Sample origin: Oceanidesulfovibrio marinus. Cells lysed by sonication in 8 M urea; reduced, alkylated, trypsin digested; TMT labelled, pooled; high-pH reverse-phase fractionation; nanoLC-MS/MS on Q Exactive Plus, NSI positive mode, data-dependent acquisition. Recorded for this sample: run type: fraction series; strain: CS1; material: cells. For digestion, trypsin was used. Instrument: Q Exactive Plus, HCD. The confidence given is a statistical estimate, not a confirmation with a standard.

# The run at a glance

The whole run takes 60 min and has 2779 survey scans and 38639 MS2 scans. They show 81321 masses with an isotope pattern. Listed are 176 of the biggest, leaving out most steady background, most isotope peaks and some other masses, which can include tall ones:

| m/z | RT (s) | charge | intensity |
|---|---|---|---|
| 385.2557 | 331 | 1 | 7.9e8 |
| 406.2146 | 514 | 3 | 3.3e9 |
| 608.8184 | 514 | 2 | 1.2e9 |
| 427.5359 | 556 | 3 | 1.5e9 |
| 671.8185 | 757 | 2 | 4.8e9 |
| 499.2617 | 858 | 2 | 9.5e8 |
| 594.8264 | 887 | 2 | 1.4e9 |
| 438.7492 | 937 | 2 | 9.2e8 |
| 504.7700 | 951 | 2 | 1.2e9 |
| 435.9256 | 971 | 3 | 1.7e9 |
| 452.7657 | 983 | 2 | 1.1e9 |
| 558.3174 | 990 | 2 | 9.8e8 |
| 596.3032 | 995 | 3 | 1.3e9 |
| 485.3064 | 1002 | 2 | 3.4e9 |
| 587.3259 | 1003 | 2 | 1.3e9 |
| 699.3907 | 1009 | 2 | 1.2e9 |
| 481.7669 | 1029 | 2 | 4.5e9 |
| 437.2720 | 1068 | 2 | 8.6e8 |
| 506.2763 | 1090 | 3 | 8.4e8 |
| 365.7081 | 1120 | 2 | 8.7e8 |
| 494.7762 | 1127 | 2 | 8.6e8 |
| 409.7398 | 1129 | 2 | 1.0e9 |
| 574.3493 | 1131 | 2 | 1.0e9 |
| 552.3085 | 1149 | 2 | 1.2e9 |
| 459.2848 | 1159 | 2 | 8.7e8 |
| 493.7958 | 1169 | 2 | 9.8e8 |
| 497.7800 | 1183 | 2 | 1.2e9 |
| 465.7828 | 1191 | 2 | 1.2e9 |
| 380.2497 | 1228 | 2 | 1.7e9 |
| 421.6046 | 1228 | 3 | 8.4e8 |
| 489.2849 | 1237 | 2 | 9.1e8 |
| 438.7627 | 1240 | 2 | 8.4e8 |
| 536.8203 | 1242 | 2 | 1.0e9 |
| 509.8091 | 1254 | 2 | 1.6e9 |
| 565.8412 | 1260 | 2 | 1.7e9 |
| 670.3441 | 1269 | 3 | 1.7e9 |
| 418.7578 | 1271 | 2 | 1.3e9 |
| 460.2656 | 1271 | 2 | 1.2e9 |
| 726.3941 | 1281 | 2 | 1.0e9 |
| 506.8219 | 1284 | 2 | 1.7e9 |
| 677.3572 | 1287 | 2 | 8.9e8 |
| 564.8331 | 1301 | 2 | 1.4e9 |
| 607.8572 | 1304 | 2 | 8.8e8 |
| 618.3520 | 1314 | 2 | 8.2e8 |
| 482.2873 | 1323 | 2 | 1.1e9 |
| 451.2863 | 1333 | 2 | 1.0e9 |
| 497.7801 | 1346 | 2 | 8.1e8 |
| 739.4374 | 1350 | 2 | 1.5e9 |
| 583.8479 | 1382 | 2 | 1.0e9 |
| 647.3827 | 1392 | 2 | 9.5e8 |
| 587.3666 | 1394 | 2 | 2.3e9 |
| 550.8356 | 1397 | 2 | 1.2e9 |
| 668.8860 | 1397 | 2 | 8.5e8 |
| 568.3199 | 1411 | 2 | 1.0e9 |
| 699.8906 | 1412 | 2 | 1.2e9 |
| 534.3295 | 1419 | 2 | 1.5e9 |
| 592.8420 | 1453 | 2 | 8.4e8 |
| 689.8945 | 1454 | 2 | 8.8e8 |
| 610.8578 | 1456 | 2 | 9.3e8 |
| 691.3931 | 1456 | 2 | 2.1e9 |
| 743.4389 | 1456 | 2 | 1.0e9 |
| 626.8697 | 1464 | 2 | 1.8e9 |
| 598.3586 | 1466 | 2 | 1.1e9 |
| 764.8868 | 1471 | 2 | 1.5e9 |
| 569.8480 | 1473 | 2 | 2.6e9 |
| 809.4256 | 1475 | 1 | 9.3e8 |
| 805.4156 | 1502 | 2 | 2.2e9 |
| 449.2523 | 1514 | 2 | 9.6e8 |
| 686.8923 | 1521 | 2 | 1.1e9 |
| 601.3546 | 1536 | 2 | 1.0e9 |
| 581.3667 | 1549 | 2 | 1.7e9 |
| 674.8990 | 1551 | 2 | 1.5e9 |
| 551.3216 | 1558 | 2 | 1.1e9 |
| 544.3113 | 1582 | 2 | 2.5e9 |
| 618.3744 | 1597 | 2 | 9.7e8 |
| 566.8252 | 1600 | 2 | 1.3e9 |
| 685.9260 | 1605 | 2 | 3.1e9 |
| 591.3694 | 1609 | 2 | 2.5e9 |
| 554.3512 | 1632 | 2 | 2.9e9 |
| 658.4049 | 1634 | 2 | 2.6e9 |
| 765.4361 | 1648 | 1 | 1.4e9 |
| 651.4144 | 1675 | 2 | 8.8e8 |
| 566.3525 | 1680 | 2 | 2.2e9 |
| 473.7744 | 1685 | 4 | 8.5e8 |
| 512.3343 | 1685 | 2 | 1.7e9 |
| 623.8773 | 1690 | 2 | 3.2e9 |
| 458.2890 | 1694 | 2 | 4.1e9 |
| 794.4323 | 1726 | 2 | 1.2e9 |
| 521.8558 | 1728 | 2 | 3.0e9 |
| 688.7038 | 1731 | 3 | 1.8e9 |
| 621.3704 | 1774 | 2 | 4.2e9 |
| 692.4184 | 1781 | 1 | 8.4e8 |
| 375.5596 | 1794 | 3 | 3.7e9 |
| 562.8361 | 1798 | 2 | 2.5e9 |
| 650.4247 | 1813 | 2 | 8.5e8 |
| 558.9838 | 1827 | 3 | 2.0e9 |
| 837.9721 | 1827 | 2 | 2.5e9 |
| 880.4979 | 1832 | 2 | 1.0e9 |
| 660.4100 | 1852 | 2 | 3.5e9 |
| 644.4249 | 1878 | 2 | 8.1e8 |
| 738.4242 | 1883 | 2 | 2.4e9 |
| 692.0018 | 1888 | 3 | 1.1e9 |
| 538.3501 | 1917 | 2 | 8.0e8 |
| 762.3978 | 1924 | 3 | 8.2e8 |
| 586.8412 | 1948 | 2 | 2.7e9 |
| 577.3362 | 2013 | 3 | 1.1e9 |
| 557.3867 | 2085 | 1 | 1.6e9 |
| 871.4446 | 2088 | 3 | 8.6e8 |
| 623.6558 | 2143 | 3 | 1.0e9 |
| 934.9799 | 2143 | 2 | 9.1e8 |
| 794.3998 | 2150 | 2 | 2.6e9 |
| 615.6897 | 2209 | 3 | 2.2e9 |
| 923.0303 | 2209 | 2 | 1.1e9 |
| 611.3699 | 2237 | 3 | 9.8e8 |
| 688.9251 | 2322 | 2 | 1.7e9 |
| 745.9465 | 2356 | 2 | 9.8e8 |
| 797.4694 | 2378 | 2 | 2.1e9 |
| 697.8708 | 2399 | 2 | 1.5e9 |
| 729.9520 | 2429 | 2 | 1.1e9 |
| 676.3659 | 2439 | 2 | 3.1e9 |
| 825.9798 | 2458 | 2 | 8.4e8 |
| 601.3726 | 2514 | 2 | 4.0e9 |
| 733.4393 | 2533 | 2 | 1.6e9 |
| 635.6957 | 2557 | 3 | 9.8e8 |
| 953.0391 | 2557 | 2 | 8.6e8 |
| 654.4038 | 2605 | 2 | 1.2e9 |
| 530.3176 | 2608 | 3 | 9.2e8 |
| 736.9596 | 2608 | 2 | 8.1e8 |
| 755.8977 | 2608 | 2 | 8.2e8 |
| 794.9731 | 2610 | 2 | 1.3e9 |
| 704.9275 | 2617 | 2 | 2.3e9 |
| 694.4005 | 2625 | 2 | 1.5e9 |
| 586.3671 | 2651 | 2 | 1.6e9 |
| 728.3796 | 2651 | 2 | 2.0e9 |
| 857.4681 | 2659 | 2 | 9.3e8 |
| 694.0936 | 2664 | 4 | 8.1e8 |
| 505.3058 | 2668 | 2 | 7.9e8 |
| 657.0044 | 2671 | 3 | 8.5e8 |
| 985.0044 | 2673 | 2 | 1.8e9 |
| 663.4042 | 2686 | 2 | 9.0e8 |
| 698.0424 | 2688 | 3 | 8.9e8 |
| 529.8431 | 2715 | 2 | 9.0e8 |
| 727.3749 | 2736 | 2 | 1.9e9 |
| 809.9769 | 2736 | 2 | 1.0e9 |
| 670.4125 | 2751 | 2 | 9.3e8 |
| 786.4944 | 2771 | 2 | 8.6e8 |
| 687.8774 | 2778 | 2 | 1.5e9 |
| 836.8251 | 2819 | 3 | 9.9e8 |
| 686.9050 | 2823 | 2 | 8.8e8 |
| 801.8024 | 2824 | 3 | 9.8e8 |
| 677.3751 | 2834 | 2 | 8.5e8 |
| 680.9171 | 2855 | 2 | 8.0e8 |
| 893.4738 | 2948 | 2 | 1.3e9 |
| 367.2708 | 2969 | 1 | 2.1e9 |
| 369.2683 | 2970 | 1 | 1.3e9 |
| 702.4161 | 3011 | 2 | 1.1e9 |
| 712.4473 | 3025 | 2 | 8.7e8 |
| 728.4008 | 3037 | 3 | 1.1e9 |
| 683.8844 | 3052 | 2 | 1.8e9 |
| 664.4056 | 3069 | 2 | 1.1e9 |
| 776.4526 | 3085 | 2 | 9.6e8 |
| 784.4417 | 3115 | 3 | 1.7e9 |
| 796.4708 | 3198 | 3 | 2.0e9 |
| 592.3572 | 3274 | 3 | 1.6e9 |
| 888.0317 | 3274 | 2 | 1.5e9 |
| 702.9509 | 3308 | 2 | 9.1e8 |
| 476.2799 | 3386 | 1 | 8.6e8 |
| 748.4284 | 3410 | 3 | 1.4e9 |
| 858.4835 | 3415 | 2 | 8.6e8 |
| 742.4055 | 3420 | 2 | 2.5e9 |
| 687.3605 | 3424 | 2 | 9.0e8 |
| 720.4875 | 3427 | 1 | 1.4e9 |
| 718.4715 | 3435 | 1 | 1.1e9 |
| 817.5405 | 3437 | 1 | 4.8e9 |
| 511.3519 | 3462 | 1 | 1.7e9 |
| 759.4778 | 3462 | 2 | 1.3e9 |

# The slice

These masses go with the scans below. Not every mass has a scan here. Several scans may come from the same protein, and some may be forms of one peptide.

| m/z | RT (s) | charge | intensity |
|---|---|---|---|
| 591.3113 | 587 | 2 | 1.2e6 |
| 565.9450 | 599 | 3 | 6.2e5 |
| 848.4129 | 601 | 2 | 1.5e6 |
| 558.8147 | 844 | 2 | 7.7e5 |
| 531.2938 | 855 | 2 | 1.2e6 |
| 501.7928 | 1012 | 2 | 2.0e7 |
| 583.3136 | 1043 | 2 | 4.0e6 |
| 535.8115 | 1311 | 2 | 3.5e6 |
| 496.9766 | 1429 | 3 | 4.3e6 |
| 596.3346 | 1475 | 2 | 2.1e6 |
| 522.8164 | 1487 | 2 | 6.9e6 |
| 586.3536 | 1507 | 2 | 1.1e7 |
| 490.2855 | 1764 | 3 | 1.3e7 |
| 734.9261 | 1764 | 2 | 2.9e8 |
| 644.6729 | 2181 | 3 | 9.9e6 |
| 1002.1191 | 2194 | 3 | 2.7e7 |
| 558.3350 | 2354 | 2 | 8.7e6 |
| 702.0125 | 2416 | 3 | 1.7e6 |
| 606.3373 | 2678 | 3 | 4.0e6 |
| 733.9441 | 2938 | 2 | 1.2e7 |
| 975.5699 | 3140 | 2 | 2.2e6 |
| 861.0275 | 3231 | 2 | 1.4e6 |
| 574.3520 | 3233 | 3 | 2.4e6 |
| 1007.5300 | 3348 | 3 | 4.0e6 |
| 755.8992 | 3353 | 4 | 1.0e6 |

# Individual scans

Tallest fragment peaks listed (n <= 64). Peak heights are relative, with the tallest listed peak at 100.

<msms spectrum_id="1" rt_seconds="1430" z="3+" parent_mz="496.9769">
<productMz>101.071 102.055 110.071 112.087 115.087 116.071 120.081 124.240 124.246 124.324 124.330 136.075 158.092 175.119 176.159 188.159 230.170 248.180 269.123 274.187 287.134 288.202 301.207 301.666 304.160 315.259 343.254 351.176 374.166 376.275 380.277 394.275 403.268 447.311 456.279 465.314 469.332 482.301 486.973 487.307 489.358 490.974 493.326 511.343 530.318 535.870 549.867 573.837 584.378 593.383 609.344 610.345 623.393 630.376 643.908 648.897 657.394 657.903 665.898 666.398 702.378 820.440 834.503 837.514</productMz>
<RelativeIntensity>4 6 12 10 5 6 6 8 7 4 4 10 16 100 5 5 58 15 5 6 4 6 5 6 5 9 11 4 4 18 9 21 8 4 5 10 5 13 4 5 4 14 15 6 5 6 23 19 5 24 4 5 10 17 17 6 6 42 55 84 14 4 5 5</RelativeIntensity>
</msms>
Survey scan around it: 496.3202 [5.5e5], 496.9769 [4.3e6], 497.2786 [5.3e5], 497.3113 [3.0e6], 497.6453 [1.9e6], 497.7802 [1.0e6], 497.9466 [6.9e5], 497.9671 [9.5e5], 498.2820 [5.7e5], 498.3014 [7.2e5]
Peak identities:
ion	m/z
y1	175.119
y2	304.160
y6	702.378
y7 2+	530.318
y8 2+	573.837
b1	343.254
b3 2+	394.275
b5 2+	493.326
b6 2+	549.867
b7 2+	593.383
b8 2+	657.903
y1-NH3	158.092
y2-NH3	287.134
y3-NH3	374.166
b7-H2O 2+	584.378
b8-H2O 2+	648.897
a1	315.259
p-H2O 3+	490.974
imm(E)	102.055
imm(R-NH3)	112.087
cleaved tag	230.170
Match: (tmt)-ISK(tmt)PTLSER
Conf.: very high
Source protein: Winged helix-turn-helix transcriptional regulator (E8L03_10200, A0ABX6NF87)

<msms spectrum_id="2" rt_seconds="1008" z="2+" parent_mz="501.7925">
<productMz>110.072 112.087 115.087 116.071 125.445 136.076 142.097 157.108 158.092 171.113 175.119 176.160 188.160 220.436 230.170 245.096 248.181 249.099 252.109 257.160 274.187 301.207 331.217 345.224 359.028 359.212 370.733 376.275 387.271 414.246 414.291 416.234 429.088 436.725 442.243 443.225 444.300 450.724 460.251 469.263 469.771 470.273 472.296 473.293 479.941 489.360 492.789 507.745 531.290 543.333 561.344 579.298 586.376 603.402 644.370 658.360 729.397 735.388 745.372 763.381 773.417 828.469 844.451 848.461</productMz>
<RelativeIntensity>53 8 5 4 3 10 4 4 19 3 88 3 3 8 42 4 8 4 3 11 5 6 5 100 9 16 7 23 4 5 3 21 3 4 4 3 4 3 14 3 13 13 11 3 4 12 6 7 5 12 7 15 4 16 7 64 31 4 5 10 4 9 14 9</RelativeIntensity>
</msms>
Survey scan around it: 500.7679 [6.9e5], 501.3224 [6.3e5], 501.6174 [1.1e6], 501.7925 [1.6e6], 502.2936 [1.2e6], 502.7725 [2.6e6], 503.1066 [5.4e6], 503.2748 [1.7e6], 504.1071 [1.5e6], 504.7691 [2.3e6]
Peak identities:
ion	m/z
y1	175.119
y2	274.187
y3	345.224
y4	460.251
y5	531.290
y6	644.370
b1	359.212
b2	472.296
b3	543.333
b4	658.360
b5	729.397
b6	828.469
y1-H2O	157.108
y1-NH3	158.092
y2-NH3	257.160
y4-H2O	442.243
y4-NH3	443.225
a1	331.217
a2	444.300
p-H2O 2+	492.789
int AV	171.113
imm(R-NH3)	112.087
cleaved tag	230.170
Match: (tmt)-ELADAVR
Conf.: very high
Source protein: Glycosyltransferase family 1 protein (E8L03_05910, A0ABX6ND13)

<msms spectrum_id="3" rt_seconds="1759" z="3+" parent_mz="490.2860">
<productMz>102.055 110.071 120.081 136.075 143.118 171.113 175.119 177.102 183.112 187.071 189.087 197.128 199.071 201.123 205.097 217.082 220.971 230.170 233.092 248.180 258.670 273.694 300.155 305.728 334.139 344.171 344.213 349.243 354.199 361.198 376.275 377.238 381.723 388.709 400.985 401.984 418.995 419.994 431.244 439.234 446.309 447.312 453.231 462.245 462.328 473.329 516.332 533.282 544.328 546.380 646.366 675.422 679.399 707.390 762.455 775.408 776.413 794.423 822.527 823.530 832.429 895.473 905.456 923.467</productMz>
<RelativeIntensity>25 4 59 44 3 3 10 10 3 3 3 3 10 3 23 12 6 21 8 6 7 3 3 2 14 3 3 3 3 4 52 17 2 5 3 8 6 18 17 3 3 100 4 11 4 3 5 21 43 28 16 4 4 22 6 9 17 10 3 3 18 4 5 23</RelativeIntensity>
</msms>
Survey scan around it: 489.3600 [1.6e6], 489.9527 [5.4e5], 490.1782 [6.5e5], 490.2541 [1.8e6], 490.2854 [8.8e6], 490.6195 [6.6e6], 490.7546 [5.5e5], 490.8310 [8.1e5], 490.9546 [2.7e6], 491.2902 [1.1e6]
Peak identities:
ion	m/z
y1	376.275
y2	447.312
y3	546.380
y3 2+	273.694
y4	675.422
y5	762.455
b1	344.213
b2	431.244
b3	544.328
b4	707.390
b5	794.423
b6	923.467
b5-H2O	776.413
b6-H2O	905.456
a3	516.332
a4	679.399
a6	895.473
int VA-CO	143.118
int VA	171.113
int SL-H2O	183.112
int SE-CO	189.087
int SE-H2O	199.071
int SL	201.123
int SE	217.082
int EVA	300.155
imm(E)	102.055
imm(Y)	136.075
cleaved tag	230.170
Match: (tmt)-NSLYSEVAK(tmt)
Conf.: very high
Source protein: DUF1318 domain-containing protein (DQK91_18430, A0A6P1ZCP3)

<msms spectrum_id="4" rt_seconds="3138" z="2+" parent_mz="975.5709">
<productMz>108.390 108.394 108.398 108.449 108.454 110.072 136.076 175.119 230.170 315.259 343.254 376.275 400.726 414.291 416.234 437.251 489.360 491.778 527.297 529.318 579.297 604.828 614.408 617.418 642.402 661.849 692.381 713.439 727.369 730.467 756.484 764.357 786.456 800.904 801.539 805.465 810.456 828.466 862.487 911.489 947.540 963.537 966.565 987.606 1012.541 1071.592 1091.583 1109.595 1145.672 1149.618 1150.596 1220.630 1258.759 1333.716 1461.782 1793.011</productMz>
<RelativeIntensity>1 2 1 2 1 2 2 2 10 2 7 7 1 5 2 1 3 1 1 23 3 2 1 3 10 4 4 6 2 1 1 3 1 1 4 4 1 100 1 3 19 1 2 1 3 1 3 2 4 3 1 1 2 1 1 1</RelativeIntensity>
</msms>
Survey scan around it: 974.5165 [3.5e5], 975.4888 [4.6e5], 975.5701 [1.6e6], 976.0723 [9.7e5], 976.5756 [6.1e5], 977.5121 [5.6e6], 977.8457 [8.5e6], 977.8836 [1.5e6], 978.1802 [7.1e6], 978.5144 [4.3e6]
Peak identities:
ion	m/z
y1	376.275
y2	489.360
y4	617.418
y6	801.539
y8	987.606
y10	1145.672
y11	1258.759
b2	416.234
b3	579.297
b4	692.381
b5	805.465
b6	862.487
b7	963.537
b10	1220.630
b11	1333.716
b13	1461.782
p-H2O 2+	966.565
imm(Y)	136.076
cleaved tag	230.170
Match: (tmt)-GEYLLGTADALGALK(tmt)
Conf.: very high
Source protein: Response regulator (DQK91_00685, A0A6P1ZPK3)

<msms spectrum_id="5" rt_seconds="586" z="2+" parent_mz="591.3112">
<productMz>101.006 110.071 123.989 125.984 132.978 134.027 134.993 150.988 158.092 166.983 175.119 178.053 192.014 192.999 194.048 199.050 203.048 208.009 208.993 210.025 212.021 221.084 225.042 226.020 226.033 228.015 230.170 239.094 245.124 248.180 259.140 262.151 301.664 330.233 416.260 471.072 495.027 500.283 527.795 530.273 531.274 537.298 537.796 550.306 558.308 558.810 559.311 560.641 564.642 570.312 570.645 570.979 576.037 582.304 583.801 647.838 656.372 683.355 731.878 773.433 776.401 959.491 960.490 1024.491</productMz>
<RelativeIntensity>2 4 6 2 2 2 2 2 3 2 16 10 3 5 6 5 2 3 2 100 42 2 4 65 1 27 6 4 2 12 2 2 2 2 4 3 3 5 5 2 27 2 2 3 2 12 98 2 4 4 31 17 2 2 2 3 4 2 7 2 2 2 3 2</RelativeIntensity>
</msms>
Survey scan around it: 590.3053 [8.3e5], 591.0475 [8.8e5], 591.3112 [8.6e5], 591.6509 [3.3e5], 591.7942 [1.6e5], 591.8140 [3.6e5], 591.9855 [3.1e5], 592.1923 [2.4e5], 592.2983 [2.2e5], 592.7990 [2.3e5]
Peak identities:
ion	m/z
y1	175.119
y2	262.151
b6	773.433
y1-NH3	158.092
y2-NH3	245.124
p-CH4SO 2+	559.311
p-H2O 2+	582.304
cleaved tag	230.170
Match: (tmt)-GNTLSAM(ox)SR
Conf.: high
Source protein: Uncharacterized protein (DQK91_01665, A0A6P1ZMY7)

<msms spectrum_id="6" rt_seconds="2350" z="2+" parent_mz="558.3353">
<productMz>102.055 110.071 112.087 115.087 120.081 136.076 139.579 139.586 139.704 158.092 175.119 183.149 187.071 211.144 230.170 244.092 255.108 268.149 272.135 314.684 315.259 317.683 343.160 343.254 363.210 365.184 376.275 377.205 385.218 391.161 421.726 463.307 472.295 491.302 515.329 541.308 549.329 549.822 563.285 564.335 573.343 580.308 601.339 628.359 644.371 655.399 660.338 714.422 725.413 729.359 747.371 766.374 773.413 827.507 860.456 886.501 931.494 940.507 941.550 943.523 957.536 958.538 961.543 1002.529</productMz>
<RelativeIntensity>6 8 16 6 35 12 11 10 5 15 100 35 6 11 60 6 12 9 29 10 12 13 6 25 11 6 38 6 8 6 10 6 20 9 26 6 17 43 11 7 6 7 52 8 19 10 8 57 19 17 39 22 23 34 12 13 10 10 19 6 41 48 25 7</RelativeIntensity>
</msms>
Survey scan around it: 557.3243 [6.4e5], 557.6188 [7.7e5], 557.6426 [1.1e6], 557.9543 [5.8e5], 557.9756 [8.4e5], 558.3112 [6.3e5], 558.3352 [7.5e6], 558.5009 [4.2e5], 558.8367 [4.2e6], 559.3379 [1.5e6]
Peak identities:
ion	m/z
y1	175.119
y4	515.329
y5	644.371
y6	773.413
b1	343.254
b2	472.295
b3	601.339
b4	714.422
b5	827.507
b6	941.550
y1-NH3	158.092
y2-NH3	272.135
y3-NH3	385.218
a1	315.259
a3	573.343
p-H2O 2+	549.329
p-NH3 2+	549.822
imm(E)	102.055
imm(R-NH3)	112.087
cleaved tag	230.170
Match: (tmt)-LEELLNR
Conf.: moderate
Other contenders: (tmt)-IEELLNR - very low
Source protein: histidine kinase (E8L03_00020, A0ABX6N9W6)

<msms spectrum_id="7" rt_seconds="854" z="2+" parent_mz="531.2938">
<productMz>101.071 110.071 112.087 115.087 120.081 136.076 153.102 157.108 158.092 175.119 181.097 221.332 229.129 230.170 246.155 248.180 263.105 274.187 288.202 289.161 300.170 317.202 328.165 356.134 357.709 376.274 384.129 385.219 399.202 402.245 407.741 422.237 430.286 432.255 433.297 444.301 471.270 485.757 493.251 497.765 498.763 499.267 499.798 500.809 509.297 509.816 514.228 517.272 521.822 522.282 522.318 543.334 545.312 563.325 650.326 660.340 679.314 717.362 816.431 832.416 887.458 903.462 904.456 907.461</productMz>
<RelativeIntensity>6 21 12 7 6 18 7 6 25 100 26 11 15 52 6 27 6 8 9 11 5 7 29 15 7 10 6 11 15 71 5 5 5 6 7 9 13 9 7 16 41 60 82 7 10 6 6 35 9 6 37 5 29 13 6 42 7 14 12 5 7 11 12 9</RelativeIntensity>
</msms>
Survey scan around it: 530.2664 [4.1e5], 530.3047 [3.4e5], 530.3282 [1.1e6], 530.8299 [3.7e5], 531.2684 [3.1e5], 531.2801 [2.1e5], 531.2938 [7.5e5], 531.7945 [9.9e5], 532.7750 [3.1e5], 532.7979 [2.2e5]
Peak identities:
ion	m/z
y1	175.119
y2	246.155
y4	402.245
y5	517.272
b1	317.202
b3	545.312
b4	660.340
b6	816.431
b7	887.458
y1-H2O	157.108
y1-NH3	158.092
y2-NH3	229.129
y4-NH3	385.219
p-H2O 2+	522.282
imm(R-NH3)	112.087
cleaved tag	230.170
Match: (tmt)-SN(deam)LDVGAR
Conf.: high
Source protein: AcrB/AcrD/AcrF family protein (E8L03_18590, A0ABX6NJI0)

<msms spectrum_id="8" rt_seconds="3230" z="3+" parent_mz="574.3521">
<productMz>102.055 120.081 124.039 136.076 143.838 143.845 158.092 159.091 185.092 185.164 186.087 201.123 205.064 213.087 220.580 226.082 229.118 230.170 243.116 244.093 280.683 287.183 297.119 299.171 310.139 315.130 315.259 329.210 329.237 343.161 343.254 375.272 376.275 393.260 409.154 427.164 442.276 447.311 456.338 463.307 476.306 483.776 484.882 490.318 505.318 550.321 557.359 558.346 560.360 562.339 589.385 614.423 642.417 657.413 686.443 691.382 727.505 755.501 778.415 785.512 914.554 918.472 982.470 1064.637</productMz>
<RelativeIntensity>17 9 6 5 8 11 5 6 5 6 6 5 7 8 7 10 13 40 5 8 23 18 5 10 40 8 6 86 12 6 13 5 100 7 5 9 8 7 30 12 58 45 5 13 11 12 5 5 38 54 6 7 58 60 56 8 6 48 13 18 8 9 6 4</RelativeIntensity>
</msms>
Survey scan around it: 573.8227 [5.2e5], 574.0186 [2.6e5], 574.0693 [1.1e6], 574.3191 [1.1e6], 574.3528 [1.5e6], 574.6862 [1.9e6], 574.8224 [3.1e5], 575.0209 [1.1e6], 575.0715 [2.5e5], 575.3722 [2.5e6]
Peak identities:
ion	m/z
y1	376.275
y2	463.307
y3	560.360
y3 2+	280.683
y4	657.413
y4 2+	329.210
y7 2+	483.776
b1	343.254
b2	456.338
b3	642.417
b4	755.501
b7	1064.637
a1	315.259
a3	614.423
a4	727.505
int PS	185.092
int PD	213.087
int PPD	310.139
imm(W)	159.091
cleaved tag	230.170
Match: (tmt)-ILWLPPDPPSK(tmt)
Conf.: very high
Source protein: Uncharacterized protein (E8L03_16735, A0ABX6NIK7)
Further peaks fit a co-eluting peptide: (tmt)-VFPIVENALVGM(ox)SEGEK(tmt) (4+), giving b2 476.306, y2 505.318, y3 562.339, b4 686.443, y4 691.382, y5 778.415, b5 785.512, b6 914.554, y7 982.470

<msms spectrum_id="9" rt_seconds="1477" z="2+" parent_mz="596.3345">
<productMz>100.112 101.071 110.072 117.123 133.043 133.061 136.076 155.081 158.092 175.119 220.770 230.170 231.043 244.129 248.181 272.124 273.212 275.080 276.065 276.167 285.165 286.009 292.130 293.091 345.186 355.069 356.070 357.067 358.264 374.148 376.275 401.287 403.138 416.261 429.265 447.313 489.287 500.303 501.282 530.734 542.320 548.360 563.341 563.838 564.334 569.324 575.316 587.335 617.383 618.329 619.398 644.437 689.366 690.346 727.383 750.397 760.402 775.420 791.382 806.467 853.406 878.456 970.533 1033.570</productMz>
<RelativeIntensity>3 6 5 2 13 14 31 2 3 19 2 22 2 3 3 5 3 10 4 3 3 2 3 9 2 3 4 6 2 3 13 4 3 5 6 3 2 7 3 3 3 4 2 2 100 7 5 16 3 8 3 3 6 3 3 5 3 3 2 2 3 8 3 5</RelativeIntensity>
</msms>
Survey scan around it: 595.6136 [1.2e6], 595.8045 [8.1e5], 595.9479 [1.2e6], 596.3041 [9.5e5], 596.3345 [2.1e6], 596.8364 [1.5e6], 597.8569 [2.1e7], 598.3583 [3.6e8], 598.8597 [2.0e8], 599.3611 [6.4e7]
Peak identities: no ion series assigned
Match: no reliable match

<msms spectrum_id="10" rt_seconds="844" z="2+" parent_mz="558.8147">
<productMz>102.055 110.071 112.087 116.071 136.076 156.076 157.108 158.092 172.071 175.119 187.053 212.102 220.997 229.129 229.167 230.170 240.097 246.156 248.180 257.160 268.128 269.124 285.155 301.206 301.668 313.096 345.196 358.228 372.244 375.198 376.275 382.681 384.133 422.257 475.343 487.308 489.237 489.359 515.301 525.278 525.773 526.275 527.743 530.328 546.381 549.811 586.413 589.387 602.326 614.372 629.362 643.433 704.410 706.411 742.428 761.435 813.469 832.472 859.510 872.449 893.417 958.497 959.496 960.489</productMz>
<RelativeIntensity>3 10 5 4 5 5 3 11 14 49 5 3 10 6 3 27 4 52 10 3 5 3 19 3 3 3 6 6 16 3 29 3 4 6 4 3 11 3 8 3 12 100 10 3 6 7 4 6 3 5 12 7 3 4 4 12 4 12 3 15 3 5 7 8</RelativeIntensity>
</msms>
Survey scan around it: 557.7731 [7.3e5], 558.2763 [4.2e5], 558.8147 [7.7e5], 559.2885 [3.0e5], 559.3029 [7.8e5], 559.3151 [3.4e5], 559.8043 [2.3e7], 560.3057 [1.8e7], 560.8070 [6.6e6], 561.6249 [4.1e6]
Peak identities:
ion	m/z
y1	175.119
y3	375.198
y6	602.326
y6 2+	301.668
b1	345.196
b3	515.301
b4	614.372
b6	742.428
b7	813.469
y1-H2O	157.108
y1-NH3	158.092
a3	487.308
p-H2O 2+	549.811
imm(E)	102.055
imm(R-NH3)	112.087
cleaved tag	230.170
Match: (tmt)-DAVVAGAER
Conf.: very high
Source protein: AcrB/AcrD/AcrF family protein (E8L03_18590, A0ABX6NJI0)

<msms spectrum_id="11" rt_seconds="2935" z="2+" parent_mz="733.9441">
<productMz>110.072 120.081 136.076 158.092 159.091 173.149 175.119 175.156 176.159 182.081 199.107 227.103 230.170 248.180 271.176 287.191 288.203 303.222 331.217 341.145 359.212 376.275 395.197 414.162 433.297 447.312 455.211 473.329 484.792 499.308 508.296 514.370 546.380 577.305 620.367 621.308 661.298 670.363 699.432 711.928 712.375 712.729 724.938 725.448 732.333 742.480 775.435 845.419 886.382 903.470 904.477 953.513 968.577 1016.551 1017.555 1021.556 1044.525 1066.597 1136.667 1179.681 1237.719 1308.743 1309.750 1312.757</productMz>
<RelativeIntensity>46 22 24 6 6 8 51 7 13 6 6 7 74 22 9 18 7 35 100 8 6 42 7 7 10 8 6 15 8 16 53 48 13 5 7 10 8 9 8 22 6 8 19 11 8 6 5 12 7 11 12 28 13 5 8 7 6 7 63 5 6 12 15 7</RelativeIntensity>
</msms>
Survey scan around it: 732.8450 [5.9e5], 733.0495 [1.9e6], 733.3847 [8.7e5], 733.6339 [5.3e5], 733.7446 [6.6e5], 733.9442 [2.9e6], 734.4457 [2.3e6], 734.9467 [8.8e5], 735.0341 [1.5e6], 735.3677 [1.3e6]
Peak identities:
ion	m/z
y1	175.119
y2	288.203
y4	514.370
y6	742.480
y8	968.577
y8 2+	484.792
y10	1136.667
b1	331.217
b3	499.308
b7	953.513
b8	1066.597
b9	1179.681
y1-NH3	158.092
y2-NH3	271.176
y6-NH3	725.448
a1	303.222
p-H2O 2+	724.938
int PE-CO	199.107
int PE	227.103
int PELD	455.211
cleaved tag	230.170
Match: (tmt)-TPAPELDIILR
Conf.: very high
Source protein: histidine kinase (E8L03_00020, A0ABX6N9W6)
Further peaks fit a co-eluting peptide: (tmt)-DNSDALPTHIEAMAAALAR (3+), giving b4 661.298, b5 732.333, b6 845.419, y9 903.470, y10 1016.551

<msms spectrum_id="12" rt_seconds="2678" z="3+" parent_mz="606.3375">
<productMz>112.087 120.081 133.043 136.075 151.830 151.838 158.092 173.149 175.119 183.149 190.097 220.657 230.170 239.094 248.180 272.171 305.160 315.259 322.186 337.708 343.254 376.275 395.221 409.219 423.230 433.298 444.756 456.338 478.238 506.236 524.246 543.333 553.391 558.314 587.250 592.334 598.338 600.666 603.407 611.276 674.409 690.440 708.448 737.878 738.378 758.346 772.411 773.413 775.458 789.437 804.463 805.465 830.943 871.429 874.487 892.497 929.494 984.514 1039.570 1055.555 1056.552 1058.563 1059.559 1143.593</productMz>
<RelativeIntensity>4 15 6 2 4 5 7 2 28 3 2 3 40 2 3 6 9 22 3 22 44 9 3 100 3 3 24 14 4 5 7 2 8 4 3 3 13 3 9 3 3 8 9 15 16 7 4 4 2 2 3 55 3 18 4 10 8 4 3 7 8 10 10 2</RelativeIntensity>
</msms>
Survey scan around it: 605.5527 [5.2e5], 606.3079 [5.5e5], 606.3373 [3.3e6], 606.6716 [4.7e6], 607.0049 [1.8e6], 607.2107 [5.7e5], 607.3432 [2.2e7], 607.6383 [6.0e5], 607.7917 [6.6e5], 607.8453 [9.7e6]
Peak identities:
ion	m/z
y1	175.119
y2	272.171
y5	674.409
y5 2+	337.708
y6	789.437
y6 2+	395.221
y7 2+	444.756
y12 2+	737.878
b1	343.254
b3	553.391
b6	929.494
b8	1143.593
b11 2+	773.413
y1-NH3	158.092
y4-NH3	558.314
y6-NH3	772.411
a1	315.259
p-NH3 3+	600.666
int PLC(cam)TD	587.250
imm(R-NH3)	112.087
imm(F)	120.081
imm(C(cam))	133.043
cleaved tag	230.170
y12 2+ isotope	738.378
Match: (tmt)-IPLC(cam)TDVDVFRPR
Conf.: very high
Source protein: Glycosyltransferase family 1 protein (E8L03_05910, A0ABX6ND13)

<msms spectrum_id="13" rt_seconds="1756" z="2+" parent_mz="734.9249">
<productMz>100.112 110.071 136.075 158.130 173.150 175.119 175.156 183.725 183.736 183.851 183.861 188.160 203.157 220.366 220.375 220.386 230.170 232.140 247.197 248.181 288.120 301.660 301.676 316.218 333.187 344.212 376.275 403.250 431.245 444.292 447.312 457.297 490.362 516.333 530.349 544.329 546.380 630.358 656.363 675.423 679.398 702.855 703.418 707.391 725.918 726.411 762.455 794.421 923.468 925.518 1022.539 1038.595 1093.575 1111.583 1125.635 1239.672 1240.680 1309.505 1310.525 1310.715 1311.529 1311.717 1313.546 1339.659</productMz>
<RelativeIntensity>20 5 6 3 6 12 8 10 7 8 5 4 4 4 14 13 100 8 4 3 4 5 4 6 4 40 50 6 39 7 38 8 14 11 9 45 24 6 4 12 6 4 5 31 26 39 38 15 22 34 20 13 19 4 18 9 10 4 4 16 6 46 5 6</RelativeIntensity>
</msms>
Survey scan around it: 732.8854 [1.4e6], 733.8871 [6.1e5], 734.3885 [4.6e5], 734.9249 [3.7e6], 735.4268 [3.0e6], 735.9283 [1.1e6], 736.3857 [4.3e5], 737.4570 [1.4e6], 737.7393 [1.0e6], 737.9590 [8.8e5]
The same neutral mass as scan 3, at another charge and at about the same time. Recurring here: scan 3's b4, b5, b6, y1, y2, y3, y4 and y5.
Peak identities:
ion	m/z
y1	376.275
y2	447.312
y3	546.380
y4	675.423
y5	762.455
y6	925.518
y7	1038.595
y8	1125.635
b1	344.212
b2	431.245
b3	544.329
b4	707.391
b5	794.421
b6	923.468
b7	1022.539
b8	1093.575
a1	316.218
a2	403.250
a3	516.333
a4	679.398
p-H2O 2+	725.918
p-NH3 2+	726.411
imm(Y)	136.075
cleaved tag	230.170
Match: (tmt)-NSLYSEVAK(tmt)
Conf.: very high
Source protein: DUF1318 domain-containing protein (DQK91_18430, A0A6P1ZCP3)

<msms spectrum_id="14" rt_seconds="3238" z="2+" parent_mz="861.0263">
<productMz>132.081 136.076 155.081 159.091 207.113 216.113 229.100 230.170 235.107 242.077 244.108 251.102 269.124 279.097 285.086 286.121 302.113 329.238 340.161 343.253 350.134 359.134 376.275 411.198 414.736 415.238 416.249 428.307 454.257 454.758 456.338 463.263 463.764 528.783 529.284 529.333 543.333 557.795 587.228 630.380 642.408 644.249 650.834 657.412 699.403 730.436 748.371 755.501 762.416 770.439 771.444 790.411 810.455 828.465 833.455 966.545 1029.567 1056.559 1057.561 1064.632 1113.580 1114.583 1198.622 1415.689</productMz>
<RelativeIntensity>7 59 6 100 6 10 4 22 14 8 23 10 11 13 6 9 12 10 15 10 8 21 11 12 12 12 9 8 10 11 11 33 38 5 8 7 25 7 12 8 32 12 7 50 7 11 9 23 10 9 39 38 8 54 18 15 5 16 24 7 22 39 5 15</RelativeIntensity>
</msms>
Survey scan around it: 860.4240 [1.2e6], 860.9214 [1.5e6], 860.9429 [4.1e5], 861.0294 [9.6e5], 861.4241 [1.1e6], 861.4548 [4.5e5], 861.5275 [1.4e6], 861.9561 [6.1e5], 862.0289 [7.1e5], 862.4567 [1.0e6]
Same neutral mass as scan 8, at another charge and at about the same time. The peaks in common include scan 8's b1, b2, b4, b7, y1 and y4.
Peak identities:
ion	m/z
y1	376.275
y4	657.412
y7	966.545
b1	343.253
b2	456.338
b4	755.501
b7	1064.632
y3-NH3	543.333
imm(W)	159.091
cleaved tag	230.170
Match: (tmt)-ILWLPPDPPSK(tmt)
Conf.: very high
Source protein: Uncharacterized protein (E8L03_16735, A0ABX6NIK7)

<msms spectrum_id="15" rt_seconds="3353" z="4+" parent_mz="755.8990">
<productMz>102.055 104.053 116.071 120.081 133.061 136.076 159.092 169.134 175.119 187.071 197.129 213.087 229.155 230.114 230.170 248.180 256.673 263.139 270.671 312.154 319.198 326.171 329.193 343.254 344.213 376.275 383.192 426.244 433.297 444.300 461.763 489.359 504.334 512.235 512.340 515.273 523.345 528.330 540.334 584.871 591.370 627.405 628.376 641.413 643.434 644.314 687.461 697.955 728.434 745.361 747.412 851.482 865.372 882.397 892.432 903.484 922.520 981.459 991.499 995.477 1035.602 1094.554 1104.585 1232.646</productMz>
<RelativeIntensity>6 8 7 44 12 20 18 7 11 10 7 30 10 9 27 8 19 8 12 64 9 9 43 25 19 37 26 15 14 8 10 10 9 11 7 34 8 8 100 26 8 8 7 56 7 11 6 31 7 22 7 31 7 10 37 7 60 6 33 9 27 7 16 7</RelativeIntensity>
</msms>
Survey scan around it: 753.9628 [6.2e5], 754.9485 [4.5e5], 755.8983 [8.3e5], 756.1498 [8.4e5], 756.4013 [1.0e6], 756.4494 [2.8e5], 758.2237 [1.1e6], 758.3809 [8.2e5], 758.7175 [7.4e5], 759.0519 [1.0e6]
Peak identities:
ion	m/z
y1	175.119
y3	329.193
y4	515.273
y5	644.314
y6	745.361
y7	892.432
y8	991.499
y9	1104.585
y10	1232.646
b1	344.213
b3	540.334
b6	851.482
b7	922.520
b8	1035.602
a3	512.340
int PV-CO	169.134
int DA	187.071
int PV	197.129
int PD	213.087
int PVD	312.154
int IPD	326.171
int PVDA	383.192
int PDIGE	512.235
imm(E)	102.055
imm(F)	120.081
imm(W)	159.092
cleaved tag	230.170
Match: (tmt)-NPVPVDAIPDIGENQQIVFTEWPGR
Conf.: very high
Source protein: AcrB/AcrD/AcrF family protein (E8L03_18590, A0ABX6NJI0)

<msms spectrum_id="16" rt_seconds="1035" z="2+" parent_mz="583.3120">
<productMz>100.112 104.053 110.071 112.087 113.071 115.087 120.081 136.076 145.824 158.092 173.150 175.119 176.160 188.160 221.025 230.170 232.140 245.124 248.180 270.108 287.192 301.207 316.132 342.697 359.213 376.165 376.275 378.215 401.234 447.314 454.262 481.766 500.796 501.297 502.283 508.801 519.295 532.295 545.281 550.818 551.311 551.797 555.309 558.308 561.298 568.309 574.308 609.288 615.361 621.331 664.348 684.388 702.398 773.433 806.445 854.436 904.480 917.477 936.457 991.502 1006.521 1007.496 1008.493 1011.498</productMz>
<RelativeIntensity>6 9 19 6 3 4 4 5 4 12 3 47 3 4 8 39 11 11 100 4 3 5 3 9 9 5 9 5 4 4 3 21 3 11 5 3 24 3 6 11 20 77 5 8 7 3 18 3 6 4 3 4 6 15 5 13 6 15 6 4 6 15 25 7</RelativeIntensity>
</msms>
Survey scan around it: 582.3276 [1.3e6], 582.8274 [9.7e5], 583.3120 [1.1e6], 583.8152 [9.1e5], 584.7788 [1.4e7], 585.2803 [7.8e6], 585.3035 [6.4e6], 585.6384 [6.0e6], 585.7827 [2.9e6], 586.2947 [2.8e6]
Peak identities:
ion	m/z
y1	175.119
y6	664.348
b1	287.192
b2	401.234
b3	502.283
b4	615.361
b5	702.398
b6	773.433
b7	904.480
b8	991.502
y1-NH3	158.092
y2-NH3	245.124
y3-NH3	376.165
b5-H2O	684.388
p-H2O 2+	574.308
imm(M)	104.053
imm(R-NH3)	112.087
cleaved tag	230.170
Match: (tmt)-GNTLSAMSR
Conf.: very high
Source protein: Uncharacterized protein (DQK91_01665, A0A6P1ZMY7)

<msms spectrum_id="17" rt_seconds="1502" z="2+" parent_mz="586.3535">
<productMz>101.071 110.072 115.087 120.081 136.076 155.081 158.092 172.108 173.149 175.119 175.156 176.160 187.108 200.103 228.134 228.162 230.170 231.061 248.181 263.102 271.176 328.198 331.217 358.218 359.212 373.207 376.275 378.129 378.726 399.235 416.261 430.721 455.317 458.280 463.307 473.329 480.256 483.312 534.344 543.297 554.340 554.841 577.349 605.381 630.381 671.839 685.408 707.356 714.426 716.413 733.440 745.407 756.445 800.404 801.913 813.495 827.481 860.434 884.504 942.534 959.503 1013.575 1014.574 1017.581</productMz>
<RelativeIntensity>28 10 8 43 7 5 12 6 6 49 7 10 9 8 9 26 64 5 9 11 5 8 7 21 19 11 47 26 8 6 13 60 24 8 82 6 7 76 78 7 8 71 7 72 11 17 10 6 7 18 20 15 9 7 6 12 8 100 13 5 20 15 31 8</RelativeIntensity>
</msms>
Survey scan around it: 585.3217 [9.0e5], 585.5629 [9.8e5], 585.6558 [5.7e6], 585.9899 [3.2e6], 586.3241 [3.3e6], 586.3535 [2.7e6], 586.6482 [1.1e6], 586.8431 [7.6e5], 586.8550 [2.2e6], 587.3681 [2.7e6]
Peak identities:
ion	m/z
y1	175.119
y4	416.261
y7	714.426
y8	813.495
b1	359.212
b2	458.280
b4	685.408
b5	756.445
b6	827.481
b7	884.504
y1-NH3	158.092
y2-NH3	271.176
y3-NH3	328.198
y4-NH3	399.235
a1	331.217
p-H2O 2+	577.349
imm(Q)	101.071
cleaved tag	230.170
Match: (tmt)-EVQVAAGLR
Conf.: high
Source protein: Uncharacterized protein (E8L03_16735, A0ABX6NIK7)

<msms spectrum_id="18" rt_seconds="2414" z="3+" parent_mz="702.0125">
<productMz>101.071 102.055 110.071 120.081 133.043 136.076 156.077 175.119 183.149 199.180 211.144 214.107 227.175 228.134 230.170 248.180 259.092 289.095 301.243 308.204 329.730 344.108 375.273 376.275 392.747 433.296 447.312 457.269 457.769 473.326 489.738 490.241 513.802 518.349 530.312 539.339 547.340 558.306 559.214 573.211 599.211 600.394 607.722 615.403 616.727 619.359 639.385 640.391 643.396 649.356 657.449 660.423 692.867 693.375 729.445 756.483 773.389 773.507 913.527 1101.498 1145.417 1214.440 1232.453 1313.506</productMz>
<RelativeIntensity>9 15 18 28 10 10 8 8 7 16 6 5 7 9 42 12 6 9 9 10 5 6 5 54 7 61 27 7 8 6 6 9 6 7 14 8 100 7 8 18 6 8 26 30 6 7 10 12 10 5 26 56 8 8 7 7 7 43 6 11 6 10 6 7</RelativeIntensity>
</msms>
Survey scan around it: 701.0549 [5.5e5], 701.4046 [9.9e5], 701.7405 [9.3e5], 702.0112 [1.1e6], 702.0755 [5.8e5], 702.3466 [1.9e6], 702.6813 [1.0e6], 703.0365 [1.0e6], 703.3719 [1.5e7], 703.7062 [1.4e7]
Peak identities: no ion series assigned
Match: unknown

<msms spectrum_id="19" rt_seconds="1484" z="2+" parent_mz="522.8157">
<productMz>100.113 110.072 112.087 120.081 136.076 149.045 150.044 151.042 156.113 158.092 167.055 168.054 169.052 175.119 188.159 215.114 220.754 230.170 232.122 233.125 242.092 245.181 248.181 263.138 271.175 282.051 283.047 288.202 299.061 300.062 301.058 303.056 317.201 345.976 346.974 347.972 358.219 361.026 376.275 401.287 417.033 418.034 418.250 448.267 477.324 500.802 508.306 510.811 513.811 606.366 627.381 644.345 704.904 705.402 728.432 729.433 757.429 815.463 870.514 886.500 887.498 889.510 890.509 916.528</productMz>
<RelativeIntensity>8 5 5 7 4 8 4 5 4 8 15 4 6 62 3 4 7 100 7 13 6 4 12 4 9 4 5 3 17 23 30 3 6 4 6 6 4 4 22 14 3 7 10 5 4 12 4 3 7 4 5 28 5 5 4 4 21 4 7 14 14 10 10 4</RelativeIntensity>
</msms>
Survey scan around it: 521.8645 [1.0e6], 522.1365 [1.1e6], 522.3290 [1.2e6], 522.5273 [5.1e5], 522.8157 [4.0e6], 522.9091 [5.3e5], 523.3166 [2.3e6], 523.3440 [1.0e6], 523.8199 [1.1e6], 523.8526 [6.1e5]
Peak identities:
ion	m/z
y1	175.119
y2	288.202
y3	401.287
y5	627.381
y6	728.432
b1	317.201
b2	418.250
b4	644.345
b5	757.429
b6	870.514
y1-NH3	158.092
y2-NH3	271.175
a5	729.433
p-H2O 2+	513.811
imm(R-NH3)	112.087
cleaved tag	230.170
Match: (tmt)-STPELLR
Conf.: moderate
Source protein: LuxR family transcriptional regulator (E8L03_07060, A0ABX6NG10), if the peptide is right

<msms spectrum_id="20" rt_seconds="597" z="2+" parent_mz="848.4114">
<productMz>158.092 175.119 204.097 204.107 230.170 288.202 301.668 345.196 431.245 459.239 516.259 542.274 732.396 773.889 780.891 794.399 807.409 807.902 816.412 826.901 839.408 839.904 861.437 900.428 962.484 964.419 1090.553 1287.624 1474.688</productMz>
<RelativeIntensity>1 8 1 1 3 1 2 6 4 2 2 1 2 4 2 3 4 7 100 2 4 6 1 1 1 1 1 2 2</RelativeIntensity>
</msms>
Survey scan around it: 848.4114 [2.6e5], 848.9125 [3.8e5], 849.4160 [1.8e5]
Peak identities:
ion	m/z
y1	175.119
y2	288.202
y6	732.396
y7	861.437
y8	962.484
y9	1090.553
b1	345.196
b2	459.239
b6	964.419
y1-NH3	158.092
y11-CH4SO	1287.624
b3-CH4SO	542.274
b6-CH4SO	900.428
a2	431.245
p-CH4SO 2+	816.412
p-H2O 2+	839.408
p-NH3 2+	839.904
cleaved tag	230.170
Match: (tmt)-DNM(ox)QTENTTQIR
Conf.: very high
Source protein: AcrB/AcrD/AcrF family protein (E8L03_18590, A0ABX6NJI0)

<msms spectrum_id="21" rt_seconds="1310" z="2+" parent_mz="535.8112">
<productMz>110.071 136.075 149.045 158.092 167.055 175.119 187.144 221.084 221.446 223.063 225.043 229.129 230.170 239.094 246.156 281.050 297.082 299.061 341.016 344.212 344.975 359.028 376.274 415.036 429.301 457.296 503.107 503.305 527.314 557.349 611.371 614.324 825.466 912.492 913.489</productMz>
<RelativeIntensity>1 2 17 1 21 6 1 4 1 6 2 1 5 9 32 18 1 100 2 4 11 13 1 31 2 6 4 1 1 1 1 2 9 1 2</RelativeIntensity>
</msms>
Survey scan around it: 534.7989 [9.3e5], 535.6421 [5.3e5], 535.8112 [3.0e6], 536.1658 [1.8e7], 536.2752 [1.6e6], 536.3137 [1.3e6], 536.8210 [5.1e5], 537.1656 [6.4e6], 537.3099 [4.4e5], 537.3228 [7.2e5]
Peak identities:
ion	m/z
y1	175.119
y2	246.156
y6	614.324
b1	344.212
b2	457.296
b4	611.371
b6	825.466
y1-NH3	158.092
y2-NH3	229.129
a2	429.301
cleaved tag	230.170
Match: (tmt)-NLPGVDAR
Conf.: very high
Source protein: Uncharacterized protein (E8L03_16735, A0ABX6NIK7)

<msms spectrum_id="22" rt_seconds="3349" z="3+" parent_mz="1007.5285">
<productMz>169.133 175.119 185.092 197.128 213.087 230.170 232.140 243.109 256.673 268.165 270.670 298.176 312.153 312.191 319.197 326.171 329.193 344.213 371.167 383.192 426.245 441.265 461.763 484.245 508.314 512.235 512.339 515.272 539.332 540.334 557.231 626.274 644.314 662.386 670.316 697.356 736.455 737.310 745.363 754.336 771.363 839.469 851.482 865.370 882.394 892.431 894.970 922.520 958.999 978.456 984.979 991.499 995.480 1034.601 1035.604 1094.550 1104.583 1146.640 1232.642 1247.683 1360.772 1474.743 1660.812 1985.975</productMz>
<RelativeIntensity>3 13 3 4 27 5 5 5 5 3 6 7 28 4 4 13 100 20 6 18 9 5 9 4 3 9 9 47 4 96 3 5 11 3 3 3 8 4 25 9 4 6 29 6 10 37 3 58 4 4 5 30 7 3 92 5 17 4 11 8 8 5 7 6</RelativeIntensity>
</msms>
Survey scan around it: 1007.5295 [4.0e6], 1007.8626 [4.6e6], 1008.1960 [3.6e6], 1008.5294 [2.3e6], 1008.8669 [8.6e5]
The same neutral mass as scan 15, in a different charge state and at about the same time. The peaks in common include scan 15's y3, y4, y5, y6, y7, y8, y9 and y10.
Peak identities:
ion	m/z
y1	175.119
y2	232.140
y3	329.193
y4	515.272
y5	644.314
y6	745.363
y7	892.431
y8	991.499
y9	1104.583
y10	1232.642
y12	1474.743
y14	1660.812
y17	1985.975
b1	344.213
b2	441.265
b3	540.334
b5	736.455
b6	851.482
b7	922.520
b8	1035.604
b10	1247.683
b11	1360.772
y17-NH3 2+	984.979
a3	512.339
int PV-CO	169.133
int PD-CO	185.092
int PV	197.128
int PD	213.087
int NQ	243.109
int PVD	312.153
int IPD	326.171
int NQQ	371.167
int PVDA	383.192
int PDIGE	512.235
int PDIGEN	626.274
cleaved tag	230.170
Match: (tmt)-NPVPVDAIPDIGENQQIVFTEWPGR
Conf.: very high
Source protein: AcrB/AcrD/AcrF family protein (E8L03_18590, A0ABX6NJI0)

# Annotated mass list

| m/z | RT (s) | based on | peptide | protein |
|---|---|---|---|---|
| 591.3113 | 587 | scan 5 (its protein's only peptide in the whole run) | (tmt)-GNTLSAM(ox)SR | Uncharacterized protein (A0A6P1ZMY7) (rests on one peptide) |
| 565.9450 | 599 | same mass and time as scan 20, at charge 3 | (tmt)-DNM(ox)QTENTTQIR | AcrB/AcrD/AcrF family protein (A0ABX6NJI0) |
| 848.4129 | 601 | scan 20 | (tmt)-DNM(ox)QTENTTQIR | AcrB/AcrD/AcrF family protein (A0ABX6NJI0) |
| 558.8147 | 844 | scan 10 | (tmt)-DAVVAGAER | AcrB/AcrD/AcrF family protein (A0ABX6NJI0) |
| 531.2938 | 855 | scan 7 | (tmt)-SN(deam)LDVGAR | AcrB/AcrD/AcrF family protein (A0ABX6NJI0) |
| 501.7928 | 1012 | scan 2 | (tmt)-ELADAVR | Glycosyltransferase family 1 protein (A0ABX6ND13) |
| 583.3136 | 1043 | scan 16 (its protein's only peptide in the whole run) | (tmt)-GNTLSAMSR | Uncharacterized protein (A0A6P1ZMY7) (rests on one peptide) |
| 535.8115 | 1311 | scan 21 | (tmt)-NLPGVDAR | Uncharacterized protein (A0ABX6NIK7) |
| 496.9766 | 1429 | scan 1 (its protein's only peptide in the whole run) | (tmt)-ISK(tmt)PTLSER | Winged helix-turn-helix transcriptional regulator (A0ABX6NF87) (rests on one peptide) |
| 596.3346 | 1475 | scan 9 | no label | - |
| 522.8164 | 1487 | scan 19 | (tmt)-STPELLR (uncertain) | LuxR family transcriptional regulator (A0ABX6NG10), if the peptide is right |
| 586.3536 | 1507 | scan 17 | (tmt)-EVQVAAGLR | Uncharacterized protein (A0ABX6NIK7) |
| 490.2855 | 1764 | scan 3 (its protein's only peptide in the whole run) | (tmt)-NSLYSEVAK(tmt) | DUF1318 domain-containing protein (A0A6P1ZCP3) (rests on one peptide) |
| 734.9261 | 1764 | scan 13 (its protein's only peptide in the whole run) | (tmt)-NSLYSEVAK(tmt) | DUF1318 domain-containing protein (A0A6P1ZCP3) (rests on one peptide) |
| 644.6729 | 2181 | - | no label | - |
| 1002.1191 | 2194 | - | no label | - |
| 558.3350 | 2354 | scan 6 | (tmt)-LEELLNR (I or L uncertain) | histidine kinase (A0ABX6N9W6) |
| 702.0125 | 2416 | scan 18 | no label | - |
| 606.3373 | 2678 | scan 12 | (tmt)-IPLC(cam)TDVDVFRPR | Glycosyltransferase family 1 protein (A0ABX6ND13) |
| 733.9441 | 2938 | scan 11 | (tmt)-TPAPELDIILR | histidine kinase (A0ABX6N9W6) |
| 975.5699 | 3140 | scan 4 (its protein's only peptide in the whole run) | (tmt)-GEYLLGTADALGALK(tmt) | Response regulator (A0A6P1ZPK3) (rests on one peptide) |
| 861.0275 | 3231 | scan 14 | (tmt)-ILWLPPDPPSK(tmt) | Uncharacterized protein (A0ABX6NIK7) |
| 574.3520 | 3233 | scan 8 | (tmt)-ILWLPPDPPSK(tmt) | Uncharacterized protein (A0ABX6NIK7) |
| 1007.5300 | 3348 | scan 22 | (tmt)-NPVPVDAIPDIGENQQIVFTEWPGR | AcrB/AcrD/AcrF family protein (A0ABX6NJI0) |
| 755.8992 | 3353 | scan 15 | (tmt)-NPVPVDAIPDIGENQQIVFTEWPGR | AcrB/AcrD/AcrF family protein (A0ABX6NJI0) |

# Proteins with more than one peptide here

- Scans 2 and 12: 2 peptides of Glycosyltransferase family 1 protein (E8L03_05910, A0ABX6ND13). These scans cover residues 192-204 and 349-355 of its 403 residues.
- Scans 6 and 11: 2 peptides of histidine kinase (E8L03_00020, A0ABX6N9W6). These scans cover residues 334-344 and 349-355 of its 707 residues.
- Scans 7, 10, 15, 20 and 22: 4 peptides of AcrB/AcrD/AcrF family protein (E8L03_18590, A0ABX6NJI0). These scans cover residues 56-80, 244-251 and 1208-1228 of its 1302 residues.
- Scans 8, 14, 17 and 21: 3 peptides of Uncharacterized protein (E8L03_16735, A0ABX6NIK7). These scans cover residues 251-261, 272-280 and 356-363 of its 488 residues.